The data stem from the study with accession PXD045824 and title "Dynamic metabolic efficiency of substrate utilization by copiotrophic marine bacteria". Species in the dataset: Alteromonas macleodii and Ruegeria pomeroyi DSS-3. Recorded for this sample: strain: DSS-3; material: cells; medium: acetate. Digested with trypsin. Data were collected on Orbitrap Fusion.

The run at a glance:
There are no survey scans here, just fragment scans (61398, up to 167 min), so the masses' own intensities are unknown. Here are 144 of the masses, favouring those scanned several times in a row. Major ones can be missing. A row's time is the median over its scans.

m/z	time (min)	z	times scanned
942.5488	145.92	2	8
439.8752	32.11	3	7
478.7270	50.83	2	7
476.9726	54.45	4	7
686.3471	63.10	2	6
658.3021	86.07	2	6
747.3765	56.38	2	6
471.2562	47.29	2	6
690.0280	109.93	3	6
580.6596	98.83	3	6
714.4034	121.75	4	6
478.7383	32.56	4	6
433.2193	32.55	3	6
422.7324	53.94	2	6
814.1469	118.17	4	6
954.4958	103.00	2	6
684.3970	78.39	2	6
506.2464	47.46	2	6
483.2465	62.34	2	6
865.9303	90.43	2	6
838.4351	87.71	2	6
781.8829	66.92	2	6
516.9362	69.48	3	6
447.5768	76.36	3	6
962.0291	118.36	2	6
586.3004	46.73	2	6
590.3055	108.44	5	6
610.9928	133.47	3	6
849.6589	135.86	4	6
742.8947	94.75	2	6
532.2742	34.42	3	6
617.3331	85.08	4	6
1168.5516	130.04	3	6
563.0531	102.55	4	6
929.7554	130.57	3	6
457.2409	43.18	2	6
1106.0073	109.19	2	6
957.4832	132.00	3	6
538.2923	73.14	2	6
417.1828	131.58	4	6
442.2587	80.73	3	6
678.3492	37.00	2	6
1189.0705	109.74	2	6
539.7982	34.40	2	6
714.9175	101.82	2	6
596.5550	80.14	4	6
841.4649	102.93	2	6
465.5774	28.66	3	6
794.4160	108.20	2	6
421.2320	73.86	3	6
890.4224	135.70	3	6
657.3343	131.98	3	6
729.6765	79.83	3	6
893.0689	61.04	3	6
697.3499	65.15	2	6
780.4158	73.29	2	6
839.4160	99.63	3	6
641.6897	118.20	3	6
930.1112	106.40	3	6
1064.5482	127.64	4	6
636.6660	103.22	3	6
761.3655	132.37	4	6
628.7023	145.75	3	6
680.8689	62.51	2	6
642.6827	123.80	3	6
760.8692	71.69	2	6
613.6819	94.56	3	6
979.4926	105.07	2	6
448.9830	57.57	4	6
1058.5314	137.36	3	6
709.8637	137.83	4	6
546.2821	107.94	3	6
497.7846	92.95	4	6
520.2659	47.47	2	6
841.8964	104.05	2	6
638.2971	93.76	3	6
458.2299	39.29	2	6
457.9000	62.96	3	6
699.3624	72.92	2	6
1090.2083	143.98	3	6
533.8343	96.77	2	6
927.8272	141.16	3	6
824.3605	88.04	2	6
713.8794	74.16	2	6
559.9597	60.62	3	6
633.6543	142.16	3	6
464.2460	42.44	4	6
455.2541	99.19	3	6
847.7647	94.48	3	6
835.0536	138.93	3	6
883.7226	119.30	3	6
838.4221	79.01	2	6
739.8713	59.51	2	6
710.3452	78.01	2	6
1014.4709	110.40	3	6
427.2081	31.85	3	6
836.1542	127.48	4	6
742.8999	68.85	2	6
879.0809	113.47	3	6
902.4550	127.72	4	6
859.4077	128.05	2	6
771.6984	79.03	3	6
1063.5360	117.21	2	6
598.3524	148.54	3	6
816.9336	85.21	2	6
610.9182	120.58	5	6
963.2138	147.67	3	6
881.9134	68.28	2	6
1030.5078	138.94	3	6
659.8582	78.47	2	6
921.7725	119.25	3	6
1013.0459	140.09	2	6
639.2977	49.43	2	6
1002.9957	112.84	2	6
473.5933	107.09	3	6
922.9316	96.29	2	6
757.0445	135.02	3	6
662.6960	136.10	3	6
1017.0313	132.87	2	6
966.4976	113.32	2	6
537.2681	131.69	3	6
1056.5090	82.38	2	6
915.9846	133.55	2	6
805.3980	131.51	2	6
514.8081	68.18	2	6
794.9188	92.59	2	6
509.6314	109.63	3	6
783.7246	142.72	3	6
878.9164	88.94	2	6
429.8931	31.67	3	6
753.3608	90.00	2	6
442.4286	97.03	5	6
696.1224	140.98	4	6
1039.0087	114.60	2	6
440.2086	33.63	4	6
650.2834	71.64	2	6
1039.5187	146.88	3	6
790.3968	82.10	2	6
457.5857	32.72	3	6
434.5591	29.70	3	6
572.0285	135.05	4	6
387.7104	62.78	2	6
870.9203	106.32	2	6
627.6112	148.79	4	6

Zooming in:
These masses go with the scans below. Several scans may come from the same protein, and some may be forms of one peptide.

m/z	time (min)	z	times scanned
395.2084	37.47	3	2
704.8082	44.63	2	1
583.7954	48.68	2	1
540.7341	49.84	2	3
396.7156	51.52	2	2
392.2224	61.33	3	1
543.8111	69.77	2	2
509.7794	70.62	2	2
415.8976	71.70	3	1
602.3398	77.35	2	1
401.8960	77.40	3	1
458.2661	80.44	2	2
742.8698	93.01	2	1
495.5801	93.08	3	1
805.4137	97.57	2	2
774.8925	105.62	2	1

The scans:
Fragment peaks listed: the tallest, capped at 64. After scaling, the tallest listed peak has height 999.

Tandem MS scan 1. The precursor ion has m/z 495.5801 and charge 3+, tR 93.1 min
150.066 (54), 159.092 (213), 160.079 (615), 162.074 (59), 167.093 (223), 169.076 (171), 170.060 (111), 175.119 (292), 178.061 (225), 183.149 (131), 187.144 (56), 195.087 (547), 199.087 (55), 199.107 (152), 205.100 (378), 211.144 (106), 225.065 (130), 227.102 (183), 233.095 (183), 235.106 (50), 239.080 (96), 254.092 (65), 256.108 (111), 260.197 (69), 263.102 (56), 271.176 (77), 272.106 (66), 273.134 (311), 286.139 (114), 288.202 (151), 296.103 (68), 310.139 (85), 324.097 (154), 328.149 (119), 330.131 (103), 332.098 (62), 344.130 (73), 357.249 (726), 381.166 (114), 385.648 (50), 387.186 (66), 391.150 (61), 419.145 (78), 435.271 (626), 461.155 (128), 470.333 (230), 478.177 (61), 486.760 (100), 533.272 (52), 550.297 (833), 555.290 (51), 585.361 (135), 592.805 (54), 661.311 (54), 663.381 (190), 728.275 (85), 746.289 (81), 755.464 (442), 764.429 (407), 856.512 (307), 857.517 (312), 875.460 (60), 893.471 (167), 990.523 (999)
Putative IDs:
* NWGHPETIDFIR (confidence 99%)
Identified fragments:
  175.119 y1
  288.202 y2
  435.271 y3
  550.297 y4
  663.381 y5
  764.429 y6
  893.471 y7
  990.523 y8
  592.805 y10 2+
  271.176 y2-NH3
  533.272 y4-NH3
  875.460 y7-H2O
  486.760 y8-H2O 2+
  555.290 y9-H2O 2+
  478.177 b4-NH3
  273.134 a2
  310.139 int. PET-H2O
  328.149 int. PET
  381.166 int. WGH
  159.092 imm. W
Looks chimeric with: MTGLDLPIK [z=2] - b2 233.095, y2 260.197, y3 357.249, y4 470.333, y5 585.361, y7 755.464, y8 856.512

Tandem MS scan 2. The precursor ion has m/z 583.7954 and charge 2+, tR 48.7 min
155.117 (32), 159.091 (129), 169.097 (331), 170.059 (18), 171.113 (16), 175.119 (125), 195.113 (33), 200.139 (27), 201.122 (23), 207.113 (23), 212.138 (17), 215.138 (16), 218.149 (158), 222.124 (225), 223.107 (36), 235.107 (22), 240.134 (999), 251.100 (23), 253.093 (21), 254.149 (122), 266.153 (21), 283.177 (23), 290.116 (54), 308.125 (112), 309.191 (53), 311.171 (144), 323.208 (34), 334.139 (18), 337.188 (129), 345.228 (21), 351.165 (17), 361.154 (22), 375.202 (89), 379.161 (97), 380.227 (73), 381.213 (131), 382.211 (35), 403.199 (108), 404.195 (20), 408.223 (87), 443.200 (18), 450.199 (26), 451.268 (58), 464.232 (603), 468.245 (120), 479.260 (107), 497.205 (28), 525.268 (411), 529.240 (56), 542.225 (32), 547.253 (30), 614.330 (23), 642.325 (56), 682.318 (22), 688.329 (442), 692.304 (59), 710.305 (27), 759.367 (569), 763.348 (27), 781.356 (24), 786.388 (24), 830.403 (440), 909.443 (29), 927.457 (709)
Putative IDs:
* (pyro)-QKPAAYGSYAK (confidence 99%)
Identified fragments:
  218.149 y2
  381.213 y3
  468.245 y4
  525.268 y5
  688.329 y6
  759.367 y7
  830.403 y8
  927.457 y9
  464.232 y9 2+
  240.134 b2
  337.188 b3
  408.223 b4
  479.260 b5
  642.325 b6
  200.139 y2-H2O
  201.122 y2-NH3
  909.443 y9-H2O
  222.124 b2-H2O
  223.107 b2-NH3
  682.318 b7-NH3
  212.138 a2
  309.191 a3
  380.227 a4
  451.268 a5
  614.330 a6
  169.097 int. PA
  207.113 int. AY-CO
  235.107 int. AY
  251.100 int. SY
  290.116 int. YGS-H2O
  308.125 int. YGS
  379.161 int. AYGS
  403.199 int. PAAY
  547.253 int. PAAYGS

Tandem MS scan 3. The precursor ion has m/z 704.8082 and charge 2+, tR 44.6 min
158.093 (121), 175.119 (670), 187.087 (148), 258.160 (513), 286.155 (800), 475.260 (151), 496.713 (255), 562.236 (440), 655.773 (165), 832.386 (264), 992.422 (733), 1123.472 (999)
Putative IDs:
* VWMC(cam)NNEKGDR (confidence 99%)
Identified fragments:
  175.119 y1
  475.260 y4
  832.386 y7
  992.422 y8
  496.713 y8 2+
  1123.472 y9
  562.236 y9 2+
  286.155 b2
  158.093 y1-NH3
  258.160 a2

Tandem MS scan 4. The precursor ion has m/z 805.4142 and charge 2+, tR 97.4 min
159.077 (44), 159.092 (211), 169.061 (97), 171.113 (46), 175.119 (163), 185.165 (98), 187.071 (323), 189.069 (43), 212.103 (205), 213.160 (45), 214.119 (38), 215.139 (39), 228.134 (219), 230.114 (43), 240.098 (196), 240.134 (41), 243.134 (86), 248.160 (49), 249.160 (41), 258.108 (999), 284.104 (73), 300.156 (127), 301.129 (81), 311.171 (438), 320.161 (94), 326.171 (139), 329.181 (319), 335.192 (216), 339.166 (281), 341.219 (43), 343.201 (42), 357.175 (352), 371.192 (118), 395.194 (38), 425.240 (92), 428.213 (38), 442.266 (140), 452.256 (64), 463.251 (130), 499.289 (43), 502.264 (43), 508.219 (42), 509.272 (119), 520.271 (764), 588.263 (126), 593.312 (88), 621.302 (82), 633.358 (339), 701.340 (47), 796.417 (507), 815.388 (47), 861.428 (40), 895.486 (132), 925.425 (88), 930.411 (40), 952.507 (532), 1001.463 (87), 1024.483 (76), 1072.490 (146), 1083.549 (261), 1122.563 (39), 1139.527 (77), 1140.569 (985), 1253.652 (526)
Putative IDs:
* EGAVLGMGVYIGQSTK (confidence 99%)
Identified fragments:
  248.160 y2
  335.192 y3
  463.251 y4
  520.271 y5
  633.358 y6
  796.417 y7
  895.486 y8
  952.507 y9
  1083.549 y10
  1140.569 y11
  1253.652 y12
  187.071 b2
  258.108 b3
  357.175 b4
  502.264 y5-H2O
  1122.563 y11-H2O
  169.061 b2-H2O
  240.098 b3-H2O
  339.166 b4-H2O
  509.272 b6-H2O
  159.077 a2
  230.114 a3
  329.181 a4
  171.113 int. AV
  185.165 int. VL-CO
  189.069 int. GM
  213.160 int. VL
  228.134 int. GAV
  320.161 int. GVY
  341.219 int. GAVL

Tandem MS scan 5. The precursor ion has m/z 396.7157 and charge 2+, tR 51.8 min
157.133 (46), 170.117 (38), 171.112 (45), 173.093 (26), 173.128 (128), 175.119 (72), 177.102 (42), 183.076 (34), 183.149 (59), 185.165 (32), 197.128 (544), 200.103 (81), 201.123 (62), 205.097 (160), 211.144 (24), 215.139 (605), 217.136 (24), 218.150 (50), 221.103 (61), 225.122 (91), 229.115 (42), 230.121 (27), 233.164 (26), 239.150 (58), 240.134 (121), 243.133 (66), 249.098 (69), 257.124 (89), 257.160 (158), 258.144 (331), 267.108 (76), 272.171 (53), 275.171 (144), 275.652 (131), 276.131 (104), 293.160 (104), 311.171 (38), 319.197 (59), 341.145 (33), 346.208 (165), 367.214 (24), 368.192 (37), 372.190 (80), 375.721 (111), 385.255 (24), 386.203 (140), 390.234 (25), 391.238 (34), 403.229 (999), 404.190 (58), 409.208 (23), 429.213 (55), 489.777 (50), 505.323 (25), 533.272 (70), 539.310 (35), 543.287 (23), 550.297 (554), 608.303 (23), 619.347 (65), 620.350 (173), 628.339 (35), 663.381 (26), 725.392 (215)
Putative IDs:
* ELFGAQK (confidence 99%)
Identified fragments:
  275.171 y2
  346.208 y3
  403.229 y4
  550.297 y5
  275.652 y5 2+
  663.381 y6
  243.133 b2
  257.160 y2-H2O
  258.144 y2-NH3
  386.203 y4-NH3
  533.272 y5-NH3
  225.122 b2-H2O
  372.190 b3-H2O
  429.213 b4-H2O
  215.139 a2
  177.102 int. FG-CO
  200.103 int. AQ
  205.097 int. FG
  257.124 int. GAQ
  276.131 int. FGA
  404.190 int. FGAQ

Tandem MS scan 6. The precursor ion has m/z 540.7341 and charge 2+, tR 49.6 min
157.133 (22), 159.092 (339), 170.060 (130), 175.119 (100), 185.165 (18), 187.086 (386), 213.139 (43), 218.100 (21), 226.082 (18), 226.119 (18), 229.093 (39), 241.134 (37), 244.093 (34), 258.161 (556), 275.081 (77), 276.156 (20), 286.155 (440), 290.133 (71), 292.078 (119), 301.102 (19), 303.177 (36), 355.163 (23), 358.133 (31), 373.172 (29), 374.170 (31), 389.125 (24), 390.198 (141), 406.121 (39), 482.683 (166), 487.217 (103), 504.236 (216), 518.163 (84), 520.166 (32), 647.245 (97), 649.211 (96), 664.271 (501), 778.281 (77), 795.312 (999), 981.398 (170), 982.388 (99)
Against scan 3, this peptide measures about 328.15 Da lighter. Shared peaks include scan 3's b2. Moved by the same mass: that scan's y7 to 504.236 (y4 here), y8 to 664.271 (y5 here), y9 to 795.312 (y6 here).
Putative IDs:
* VWMC(cam)NNEK (confidence 99%)
Identified fragments:
  276.156 y2
  390.198 y3
  504.236 y4
  664.271 y5
  795.312 y6
  981.398 y7
  286.155 b2
  373.172 y3-NH3
  487.217 y4-NH3
  647.245 y5-NH3
  778.281 y6-NH3
  482.683 y7-NH3 2+
  258.161 a2
  226.082 int. NE-H2O
  229.093 int. NN
  244.093 int. NE
  275.081 int. C(cam)N
  292.078 int. MC(cam)
  358.133 int. NNE
  389.125 int. C(cam)NN
  406.121 int. MC(cam)N
  518.163 int. C(cam)NNE
  520.166 int. MC(cam)NN
  159.092 imm. W

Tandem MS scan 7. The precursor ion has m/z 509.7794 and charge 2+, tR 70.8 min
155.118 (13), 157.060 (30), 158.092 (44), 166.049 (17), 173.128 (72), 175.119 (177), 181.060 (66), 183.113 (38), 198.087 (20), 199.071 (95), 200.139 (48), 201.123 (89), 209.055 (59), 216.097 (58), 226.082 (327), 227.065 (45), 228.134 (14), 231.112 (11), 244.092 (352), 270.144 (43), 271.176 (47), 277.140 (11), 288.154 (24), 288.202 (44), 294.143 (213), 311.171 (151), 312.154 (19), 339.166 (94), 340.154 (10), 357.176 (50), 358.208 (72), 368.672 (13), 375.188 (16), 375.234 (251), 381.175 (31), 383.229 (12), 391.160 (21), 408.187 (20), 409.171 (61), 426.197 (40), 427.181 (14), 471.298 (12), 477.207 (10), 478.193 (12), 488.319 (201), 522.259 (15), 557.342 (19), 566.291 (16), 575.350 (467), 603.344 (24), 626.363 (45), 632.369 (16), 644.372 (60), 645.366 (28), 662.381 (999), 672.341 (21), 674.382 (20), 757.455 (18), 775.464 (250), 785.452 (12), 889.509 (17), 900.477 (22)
Putative IDs:
* ENISSISLR (confidence 99%)
Identified fragments:
  175.119 y1
  288.202 y2
  375.234 y3
  488.319 y4
  575.350 y5
  662.381 y6
  775.464 y7
  889.509 y8
  244.092 b2
  357.176 b3
  158.092 y1-NH3
  271.176 y2-NH3
  358.208 y3-NH3
  557.342 y5-H2O
  644.372 y6-H2O
  757.455 y7-H2O
  226.082 b2-H2O
  227.065 b2-NH3
  339.166 b3-H2O
  426.197 b4-H2O
  427.181 b4-NH3
  216.097 a2
  173.128 int. IS-CO
  183.113 int. IS-H2O
  200.139 int. NI-CO
  201.123 int. IS
  228.134 int. NI
  270.144 int. ISS-H2O
  288.154 int. ISS
  375.188 int. SSIS

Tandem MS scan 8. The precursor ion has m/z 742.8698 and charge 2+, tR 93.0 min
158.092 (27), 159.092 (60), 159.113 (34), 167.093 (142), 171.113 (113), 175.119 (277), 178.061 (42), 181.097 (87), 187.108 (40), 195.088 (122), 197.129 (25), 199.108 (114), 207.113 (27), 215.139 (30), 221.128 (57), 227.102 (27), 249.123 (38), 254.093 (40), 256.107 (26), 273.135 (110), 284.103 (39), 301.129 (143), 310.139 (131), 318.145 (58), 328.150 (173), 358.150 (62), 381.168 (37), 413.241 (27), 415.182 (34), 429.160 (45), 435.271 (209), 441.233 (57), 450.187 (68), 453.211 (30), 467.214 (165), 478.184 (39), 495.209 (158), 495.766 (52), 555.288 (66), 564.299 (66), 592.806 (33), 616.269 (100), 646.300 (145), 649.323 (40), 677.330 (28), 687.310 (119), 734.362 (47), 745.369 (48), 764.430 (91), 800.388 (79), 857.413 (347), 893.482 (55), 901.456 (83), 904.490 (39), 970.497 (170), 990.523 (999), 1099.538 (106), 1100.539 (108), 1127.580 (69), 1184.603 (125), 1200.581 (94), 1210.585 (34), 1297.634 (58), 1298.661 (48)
Same neutral mass as scan 1, in a different charge state and at about the same time. The peaks in common include scan 1's y1, y3, y6, y8 and y10 2+.
Putative IDs:
* NWGHPETIDFIR (confidence 99%)
Identified fragments:
  175.119 y1
  435.271 y3
  764.430 y6
  990.523 y8
  495.766 y8 2+
  1127.580 y9
  564.299 y9 2+
  1184.603 y10
  592.806 y10 2+
  301.129 b2
  358.150 b3
  495.209 b4
  158.092 y1-NH3
  555.288 y9-H2O 2+
  677.330 y11-NH3 2+
  284.103 b2-NH3
  478.184 b4-NH3
  273.135 a2
  467.214 a4
  167.093 int. GH-CO
  195.088 int. GH
  197.129 int. TI-H2O
  199.108 int. PE-CO
  215.139 int. TI
  227.102 int. PE
  310.139 int. PET-H2O
  328.150 int. PET
  381.168 int. WGH
  441.233 int. PETI
  159.092 imm. W

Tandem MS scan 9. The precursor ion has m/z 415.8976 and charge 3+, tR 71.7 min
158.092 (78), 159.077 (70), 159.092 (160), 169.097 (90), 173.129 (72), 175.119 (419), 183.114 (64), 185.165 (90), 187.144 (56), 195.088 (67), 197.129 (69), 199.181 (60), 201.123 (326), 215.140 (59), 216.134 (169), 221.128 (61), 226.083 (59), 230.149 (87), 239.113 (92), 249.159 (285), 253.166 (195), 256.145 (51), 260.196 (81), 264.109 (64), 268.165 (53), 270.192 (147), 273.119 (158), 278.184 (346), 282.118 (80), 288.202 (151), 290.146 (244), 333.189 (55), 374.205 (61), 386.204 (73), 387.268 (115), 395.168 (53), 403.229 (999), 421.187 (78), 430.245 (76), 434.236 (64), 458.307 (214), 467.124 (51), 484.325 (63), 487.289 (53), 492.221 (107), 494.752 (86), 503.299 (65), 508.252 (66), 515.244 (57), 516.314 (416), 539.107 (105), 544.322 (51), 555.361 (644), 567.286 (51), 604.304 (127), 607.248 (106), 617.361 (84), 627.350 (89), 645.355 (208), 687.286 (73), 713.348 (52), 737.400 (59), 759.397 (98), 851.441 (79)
Putative IDs:
* SKTGINELLRD (confidence 99%)
Identified fragments:
  290.146 y2
  403.229 y3
  516.314 y4
  645.355 y5
  759.397 y6
  216.134 b2
  159.092 b3 2+
  374.205 b4
  487.289 b5
  273.119 y2-NH3
  386.204 y3-NH3
  627.350 y5-H2O
  713.348 b7-NH3

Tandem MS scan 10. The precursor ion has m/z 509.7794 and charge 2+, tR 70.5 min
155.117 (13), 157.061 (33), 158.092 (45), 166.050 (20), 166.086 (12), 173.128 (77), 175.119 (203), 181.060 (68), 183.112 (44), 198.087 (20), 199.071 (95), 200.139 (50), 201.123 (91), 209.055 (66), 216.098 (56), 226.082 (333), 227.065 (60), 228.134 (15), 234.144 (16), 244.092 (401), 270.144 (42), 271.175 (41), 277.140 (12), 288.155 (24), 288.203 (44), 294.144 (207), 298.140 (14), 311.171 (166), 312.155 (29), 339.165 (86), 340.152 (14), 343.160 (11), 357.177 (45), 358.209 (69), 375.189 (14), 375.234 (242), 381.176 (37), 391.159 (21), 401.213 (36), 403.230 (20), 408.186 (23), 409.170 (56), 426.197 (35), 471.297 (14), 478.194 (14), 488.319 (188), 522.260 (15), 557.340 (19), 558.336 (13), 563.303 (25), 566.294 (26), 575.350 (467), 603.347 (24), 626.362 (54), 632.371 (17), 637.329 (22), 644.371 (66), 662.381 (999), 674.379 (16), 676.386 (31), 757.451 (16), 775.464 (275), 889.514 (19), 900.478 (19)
Same precursor as scan 7 and at about the same time. Recurring here: that scan's y1, y2, y3, y4, y5, y6, y7 and y8.
Putative IDs:
* ENISSISLR (confidence 99%)
Identified fragments:
  175.119 y1
  288.203 y2
  375.234 y3
  488.319 y4
  575.350 y5
  662.381 y6
  775.464 y7
  889.514 y8
  244.092 b2
  357.177 b3
  158.092 y1-NH3
  271.175 y2-NH3
  358.209 y3-NH3
  557.340 y5-H2O
  644.371 y6-H2O
  757.451 y7-H2O
  226.082 b2-H2O
  227.065 b2-NH3
  339.165 b3-H2O
  340.152 b3-NH3
  426.197 b4-H2O
  216.098 a2
  173.128 int. IS-CO
  183.112 int. IS-H2O
  200.139 int. NI-CO
  201.123 int. IS
  228.134 int. NI
  270.144 int. ISS-H2O
  288.155 int. ISS
  375.189 int. SSIS

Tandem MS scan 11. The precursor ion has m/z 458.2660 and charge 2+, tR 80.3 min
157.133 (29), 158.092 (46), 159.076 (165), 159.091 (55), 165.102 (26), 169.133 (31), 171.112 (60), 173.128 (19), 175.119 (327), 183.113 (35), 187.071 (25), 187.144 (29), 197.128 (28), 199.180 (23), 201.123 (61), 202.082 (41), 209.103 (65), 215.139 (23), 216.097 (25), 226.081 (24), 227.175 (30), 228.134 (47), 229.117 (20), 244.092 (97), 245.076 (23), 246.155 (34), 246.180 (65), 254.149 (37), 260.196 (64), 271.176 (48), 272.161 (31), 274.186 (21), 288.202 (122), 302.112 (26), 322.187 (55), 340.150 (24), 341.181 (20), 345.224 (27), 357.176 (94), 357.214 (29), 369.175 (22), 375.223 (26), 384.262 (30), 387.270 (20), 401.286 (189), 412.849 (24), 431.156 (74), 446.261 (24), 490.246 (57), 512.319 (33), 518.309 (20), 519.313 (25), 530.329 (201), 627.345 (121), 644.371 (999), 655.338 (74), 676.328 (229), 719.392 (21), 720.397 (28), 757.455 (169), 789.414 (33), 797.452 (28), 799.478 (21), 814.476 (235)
Putative IDs:
* TGINELLR (confidence 99%)
Identified fragments:
  175.119 y1
  288.202 y2
  401.286 y3
  530.329 y4
  644.371 y5
  757.455 y6
  814.476 y7
  159.076 b2
  272.161 b3
  158.092 y1-NH3
  271.176 y2-NH3
  384.262 y3-NH3
  512.319 y4-H2O
  627.345 y5-NH3
  797.452 y7-NH3
  254.149 b3-H2O
  369.175 b4-NH3
  171.112 int. GI
  199.180 int. LL-CO
  216.097 int. NE-CO
  226.081 int. NE-H2O
  227.175 int. LL
  228.134 int. IN
  244.092 int. NE
  357.176 int. INE

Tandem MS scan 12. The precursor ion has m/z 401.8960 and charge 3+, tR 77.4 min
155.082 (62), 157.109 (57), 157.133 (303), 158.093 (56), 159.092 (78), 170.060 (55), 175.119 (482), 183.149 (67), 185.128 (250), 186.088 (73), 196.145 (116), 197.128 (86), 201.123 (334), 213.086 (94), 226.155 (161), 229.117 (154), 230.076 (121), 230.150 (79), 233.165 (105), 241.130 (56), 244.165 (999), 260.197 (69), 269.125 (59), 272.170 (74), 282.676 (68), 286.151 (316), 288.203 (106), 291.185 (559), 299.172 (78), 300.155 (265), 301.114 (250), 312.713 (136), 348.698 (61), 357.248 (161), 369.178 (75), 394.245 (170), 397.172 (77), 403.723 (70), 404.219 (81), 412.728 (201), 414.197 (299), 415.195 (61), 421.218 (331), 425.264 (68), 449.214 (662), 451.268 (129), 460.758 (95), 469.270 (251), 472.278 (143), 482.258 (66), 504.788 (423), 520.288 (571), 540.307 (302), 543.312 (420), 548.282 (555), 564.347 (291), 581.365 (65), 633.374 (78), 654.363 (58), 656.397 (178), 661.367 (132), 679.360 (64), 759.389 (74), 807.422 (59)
Putative IDs:
* REYVLADLPK (confidence 99%)
Identified fragments:
  244.165 y2
  357.248 y3
  472.278 y4
  543.312 y5
  656.397 y6
  286.151 b2
  449.214 b3
  548.282 b4
  661.367 b5
  226.155 y2-H2O
  269.125 b2-NH3
  421.218 a3
  520.288 a4
  633.374 a5
  300.155 int. LAD

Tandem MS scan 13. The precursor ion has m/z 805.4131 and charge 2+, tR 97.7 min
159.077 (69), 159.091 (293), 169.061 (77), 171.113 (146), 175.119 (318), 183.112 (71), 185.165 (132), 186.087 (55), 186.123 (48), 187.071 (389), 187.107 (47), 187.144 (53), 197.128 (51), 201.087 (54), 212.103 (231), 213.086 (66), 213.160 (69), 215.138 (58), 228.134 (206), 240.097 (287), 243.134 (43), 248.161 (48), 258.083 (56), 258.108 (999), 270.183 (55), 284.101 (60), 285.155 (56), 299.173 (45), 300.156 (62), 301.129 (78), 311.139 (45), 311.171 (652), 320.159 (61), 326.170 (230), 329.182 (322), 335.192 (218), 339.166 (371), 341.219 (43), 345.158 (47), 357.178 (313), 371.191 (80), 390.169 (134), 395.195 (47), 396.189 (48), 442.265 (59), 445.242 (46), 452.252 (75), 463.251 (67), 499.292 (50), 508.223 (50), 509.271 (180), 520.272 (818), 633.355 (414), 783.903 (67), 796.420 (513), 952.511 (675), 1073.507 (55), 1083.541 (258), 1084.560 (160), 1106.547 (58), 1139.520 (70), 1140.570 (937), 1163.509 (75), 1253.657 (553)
Same precursor as scan 4 and at about the same time. The peaks in common include that scan's y4, y5, y6, y7, y9, y10, y11 and y12.
Putative IDs:
* EGAVLGMGVYIGQSTK (confidence 99%)
Identified fragments:
  248.161 y2
  335.192 y3
  463.251 y4
  520.272 y5
  633.355 y6
  796.420 y7
  952.511 y9
  1083.541 y10
  1140.570 y11
  1253.657 y12
  187.071 b2
  258.108 b3
  357.178 b4
  445.242 y4-H2O
  169.061 b2-H2O
  240.097 b3-H2O
  339.166 b4-H2O
  452.252 b5-H2O
  509.271 b6-H2O
  159.077 a2
  329.182 a4
  171.113 int. AV
  185.165 int. VL-CO
  186.087 int. GQ
  213.160 int. VL
  228.134 int. GAV
  270.183 int. VLG
  299.173 int. IGQ
  320.159 int. GVY
  341.219 int. GAVL
  345.158 int. GMGV

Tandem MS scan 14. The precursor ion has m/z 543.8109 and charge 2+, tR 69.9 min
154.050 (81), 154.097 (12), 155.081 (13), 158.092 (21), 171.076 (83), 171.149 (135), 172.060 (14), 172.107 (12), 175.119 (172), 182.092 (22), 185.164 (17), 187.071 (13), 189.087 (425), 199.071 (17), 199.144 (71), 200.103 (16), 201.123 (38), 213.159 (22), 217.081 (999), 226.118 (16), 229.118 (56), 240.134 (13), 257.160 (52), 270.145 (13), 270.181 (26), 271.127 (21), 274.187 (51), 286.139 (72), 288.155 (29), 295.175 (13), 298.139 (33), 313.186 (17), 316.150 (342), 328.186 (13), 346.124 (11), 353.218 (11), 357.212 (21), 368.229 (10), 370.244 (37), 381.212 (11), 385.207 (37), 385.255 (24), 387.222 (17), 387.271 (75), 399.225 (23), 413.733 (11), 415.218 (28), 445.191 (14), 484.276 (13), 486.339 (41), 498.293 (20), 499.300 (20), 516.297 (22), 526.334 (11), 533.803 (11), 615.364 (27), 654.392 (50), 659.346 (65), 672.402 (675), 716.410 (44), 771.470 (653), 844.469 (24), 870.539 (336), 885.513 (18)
Putative IDs:
* SEVVEGVIVR (confidence 99%)
Identified fragments:
  175.119 y1
  274.187 y2
  387.271 y3
  486.339 y4
  672.402 y6
  771.470 y7
  870.539 y8
  217.081 b2
  316.150 b3
  415.218 b4
  158.092 y1-NH3
  257.160 y2-NH3
  370.244 y3-NH3
  526.334 y5-NH3
  654.392 y6-H2O
  199.071 b2-H2O
  298.139 b3-H2O
  189.087 a2
  288.155 a3
  387.222 a4
  171.149 int. VV-CO
  185.164 int. VI-CO
  187.071 int. EG
  199.144 int. VV
  201.123 int. EV-CO
  213.159 int. VI
  229.118 int. EV
  270.181 int. GVI
  286.139 int. VEG
  328.186 int. EVV
  385.207 int. VVEG
  399.225 int. EGVI
Looks chimeric with: GSVQTVMPLR [z=2] - y3 385.255, y4 516.297, y5 615.364, y6 716.410, y7 844.469

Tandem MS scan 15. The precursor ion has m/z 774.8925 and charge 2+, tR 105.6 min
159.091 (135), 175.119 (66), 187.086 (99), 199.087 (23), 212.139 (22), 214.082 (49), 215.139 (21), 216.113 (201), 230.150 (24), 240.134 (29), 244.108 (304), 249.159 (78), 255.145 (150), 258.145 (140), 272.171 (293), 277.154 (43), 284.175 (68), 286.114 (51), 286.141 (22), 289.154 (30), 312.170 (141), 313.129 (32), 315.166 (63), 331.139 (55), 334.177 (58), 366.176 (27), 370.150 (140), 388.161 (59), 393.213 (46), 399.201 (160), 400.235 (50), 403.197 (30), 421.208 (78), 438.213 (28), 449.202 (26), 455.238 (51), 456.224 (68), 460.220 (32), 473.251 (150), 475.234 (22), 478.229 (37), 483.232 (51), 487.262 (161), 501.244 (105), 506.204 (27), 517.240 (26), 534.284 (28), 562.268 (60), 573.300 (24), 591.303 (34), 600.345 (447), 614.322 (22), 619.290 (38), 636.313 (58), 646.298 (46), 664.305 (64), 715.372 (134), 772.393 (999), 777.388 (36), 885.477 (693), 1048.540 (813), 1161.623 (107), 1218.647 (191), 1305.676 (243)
Putative IDs:
* GWSGLYIGDISQPR (confidence 99%)
Identified fragments:
  175.119 y1
  272.171 y2
  487.262 y4
  600.345 y5
  715.372 y6
  772.393 y7
  885.477 y8
  1048.540 y9
  1161.623 y10
  1218.647 y11
  1305.676 y12
  244.108 b2
  331.139 b3
  388.161 b4
  501.244 b5
  664.305 b6
  777.388 b7
  255.145 y2-NH3
  313.129 b3-H2O
  370.150 b4-H2O
  483.232 b5-H2O
  646.298 b6-H2O
  216.113 a2
  473.251 a5
  636.313 a6
  240.134 int. SGL-H2O
  249.159 int. LY-CO
  258.145 int. SGL
  277.154 int. LY
  286.141 int. IGD
  334.177 int. GLY
  421.208 int. SGLY
  449.202 int. YIGD
  159.091 imm. W

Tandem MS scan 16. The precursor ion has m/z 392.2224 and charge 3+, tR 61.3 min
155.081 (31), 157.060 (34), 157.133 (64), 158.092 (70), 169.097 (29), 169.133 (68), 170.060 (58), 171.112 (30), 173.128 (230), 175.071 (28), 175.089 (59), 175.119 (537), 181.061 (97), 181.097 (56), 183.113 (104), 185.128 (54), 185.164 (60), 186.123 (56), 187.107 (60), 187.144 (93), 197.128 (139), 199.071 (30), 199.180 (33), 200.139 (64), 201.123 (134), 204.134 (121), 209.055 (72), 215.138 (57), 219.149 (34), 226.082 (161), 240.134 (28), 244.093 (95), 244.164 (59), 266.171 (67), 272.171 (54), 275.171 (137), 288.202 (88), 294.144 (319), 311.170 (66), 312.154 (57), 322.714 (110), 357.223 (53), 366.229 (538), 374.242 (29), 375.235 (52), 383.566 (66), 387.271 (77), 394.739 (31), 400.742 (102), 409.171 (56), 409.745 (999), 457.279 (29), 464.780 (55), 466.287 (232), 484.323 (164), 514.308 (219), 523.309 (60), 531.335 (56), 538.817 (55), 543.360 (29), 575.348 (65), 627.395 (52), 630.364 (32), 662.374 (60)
Compared with scan 7, the neutral mass is about 156.10 Da heavier. Shared peaks include scan 7's b2 and y1. Shifted by that mass: scan 7's y3 to 531.335 (y4 here).
Putative IDs:
* ENISSISLRR (confidence 99%)
Identified fragments:
  175.119 y1
  531.335 y4
  266.171 y4 2+
  322.714 y5 2+
  366.229 y6 2+
  409.745 y7 2+
  466.287 y8 2+
  523.309 y9 2+
  244.093 b2
  158.092 y1-NH3
  514.308 y4-NH3
  627.395 y5-NH3
  357.223 y6-H2O 2+
  400.742 y7-H2O 2+
  457.279 y8-H2O 2+
  226.082 b2-H2O
  157.060 int. SS-H2O
  173.128 int. IS-CO
  175.071 int. SS
  183.113 int. IS-H2O
  201.123 int. IS

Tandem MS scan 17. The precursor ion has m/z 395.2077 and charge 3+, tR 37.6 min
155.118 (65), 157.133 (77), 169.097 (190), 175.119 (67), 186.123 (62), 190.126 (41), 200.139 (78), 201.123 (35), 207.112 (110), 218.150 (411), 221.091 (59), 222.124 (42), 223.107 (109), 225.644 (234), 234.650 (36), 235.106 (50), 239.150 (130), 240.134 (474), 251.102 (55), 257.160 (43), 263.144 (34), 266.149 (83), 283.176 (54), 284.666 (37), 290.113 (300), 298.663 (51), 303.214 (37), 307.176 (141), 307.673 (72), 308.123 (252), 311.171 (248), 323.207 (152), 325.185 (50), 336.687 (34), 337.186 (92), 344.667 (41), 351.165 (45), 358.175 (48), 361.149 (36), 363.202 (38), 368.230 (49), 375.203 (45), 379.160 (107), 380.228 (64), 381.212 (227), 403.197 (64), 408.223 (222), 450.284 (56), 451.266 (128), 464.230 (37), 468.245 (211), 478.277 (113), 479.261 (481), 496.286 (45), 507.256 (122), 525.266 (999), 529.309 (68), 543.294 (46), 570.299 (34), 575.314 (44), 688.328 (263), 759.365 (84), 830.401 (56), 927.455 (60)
Relative to scan 2, the neutral mass is about 17.03 Da heavier. Recurring here: scan 2's y3, y4, y5, y6, y7, y8, y9 and y9 2+. Moved by the same mass: scan 2's b2 to 257.160, b5 to 496.286.
Putative IDs:
* QKPAAYGSYAK (confidence 99%)
Identified fragments:
  218.150 y2
  381.212 y3
  468.245 y4
  525.266 y5
  688.328 y6
  344.667 y6 2+
  759.365 y7
  830.401 y8
  927.455 y9
  464.230 y9 2+
  257.160 b2
  496.286 b5
  200.139 y2-H2O
  201.123 y2-NH3
  363.202 y3-H2O
  507.256 y5-H2O
  239.150 b2-H2O
  240.134 b2-NH3
  337.186 b3-NH3
  169.097 b3-NH3 2+
  408.223 b4-NH3
  478.277 b5-H2O
  479.261 b5-NH3
  207.112 int. AY-CO
  221.091 int. YG
  223.107 int. SY-CO
  235.106 int. AY
  251.102 int. SY
  290.113 int. YGS-H2O
  308.123 int. YGS
  368.230 int. KPAA
  379.160 int. AYGS
  403.197 int. PAAY

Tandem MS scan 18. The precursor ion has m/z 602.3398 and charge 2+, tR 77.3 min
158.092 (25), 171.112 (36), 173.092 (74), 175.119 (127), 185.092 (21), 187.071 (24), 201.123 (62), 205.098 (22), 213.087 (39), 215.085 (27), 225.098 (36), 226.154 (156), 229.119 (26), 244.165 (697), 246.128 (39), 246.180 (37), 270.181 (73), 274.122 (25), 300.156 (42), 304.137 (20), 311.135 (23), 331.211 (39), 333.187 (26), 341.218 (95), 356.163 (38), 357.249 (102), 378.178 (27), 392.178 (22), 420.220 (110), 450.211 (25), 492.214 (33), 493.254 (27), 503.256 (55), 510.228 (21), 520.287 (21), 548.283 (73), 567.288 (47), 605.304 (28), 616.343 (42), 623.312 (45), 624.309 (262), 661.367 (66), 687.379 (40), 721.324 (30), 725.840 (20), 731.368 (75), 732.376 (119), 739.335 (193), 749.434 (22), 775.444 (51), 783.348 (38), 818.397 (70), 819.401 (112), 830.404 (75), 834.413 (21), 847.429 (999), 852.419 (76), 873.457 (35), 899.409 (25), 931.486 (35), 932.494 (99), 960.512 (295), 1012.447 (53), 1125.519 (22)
The same neutral mass as scan 12, in a different charge state and at about the same time. Shared peaks include that scan's b4, b5, y2 and y3.
Putative IDs:
* REYVLADLPK (confidence 90%)
Identified fragments:
  244.165 y2
  357.249 y3
  548.283 b4
  661.367 b5
  847.429 b7
  960.512 b8
  226.154 y2-H2O
  830.404 b7-NH3
  520.287 a4
  187.071 int. AD
  201.123 int. DL-CO
  229.119 int. DL
  300.156 int. LAD
  392.178 int. EYV
Looks chimeric with: ATPSHSTLC(cam)LDGFSSAR [z=3] - b2 173.092, y1 175.119, y3 333.187, y4 420.220, y5 567.288, y6 624.309, y7 739.335, y8 852.419, y9 1012.447

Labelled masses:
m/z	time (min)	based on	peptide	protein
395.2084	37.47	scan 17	QKPAAYGSYAK	mepA
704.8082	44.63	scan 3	VWMC(cam)NNEKGDR	mepA
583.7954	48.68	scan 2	(pyro)-QKPAAYGSYAK	mepA
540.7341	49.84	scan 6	VWMC(cam)NNEK	mepA
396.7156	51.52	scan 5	ELFGAQK	mepA
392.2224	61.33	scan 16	ENISSISLRR	mepA
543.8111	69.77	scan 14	SEVVEGVIVR	dapD
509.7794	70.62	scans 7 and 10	ENISSISLR	mepA
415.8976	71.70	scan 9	SKTGINELLRD	dapD
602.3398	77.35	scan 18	REYVLADLPK	mepA
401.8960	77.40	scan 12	REYVLADLPK	mepA
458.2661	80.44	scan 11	TGINELLR	dapD
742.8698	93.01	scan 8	NWGHPETIDFIR	mepA
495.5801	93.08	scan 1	NWGHPETIDFIR	mepA
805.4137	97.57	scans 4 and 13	EGAVLGMGVYIGQSTK	dapD
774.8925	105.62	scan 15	GWSGLYIGDISQPR	mepA

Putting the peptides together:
- Scans 1, 2, 3, 5, 6, 7, 8, 10, 12, 15, 16, 17 and 18: 9 peptides of Murein endopeptidase (mepA, Q5LWS6). These scans cover residues 30-36, 41-51, 77-88, 99-112, 147-156, 194-204 and 275-284 of its 293 residues.
- Scans 4, 9, 11, 13 and 14: 4 peptides of 2,3,4,5-tetrahydropyridine-2,6-dicarboxylate N-succinyltransferase (dapD, Q5LN75). These scans cover residues 192-217 and 265-275 of its 275 residues.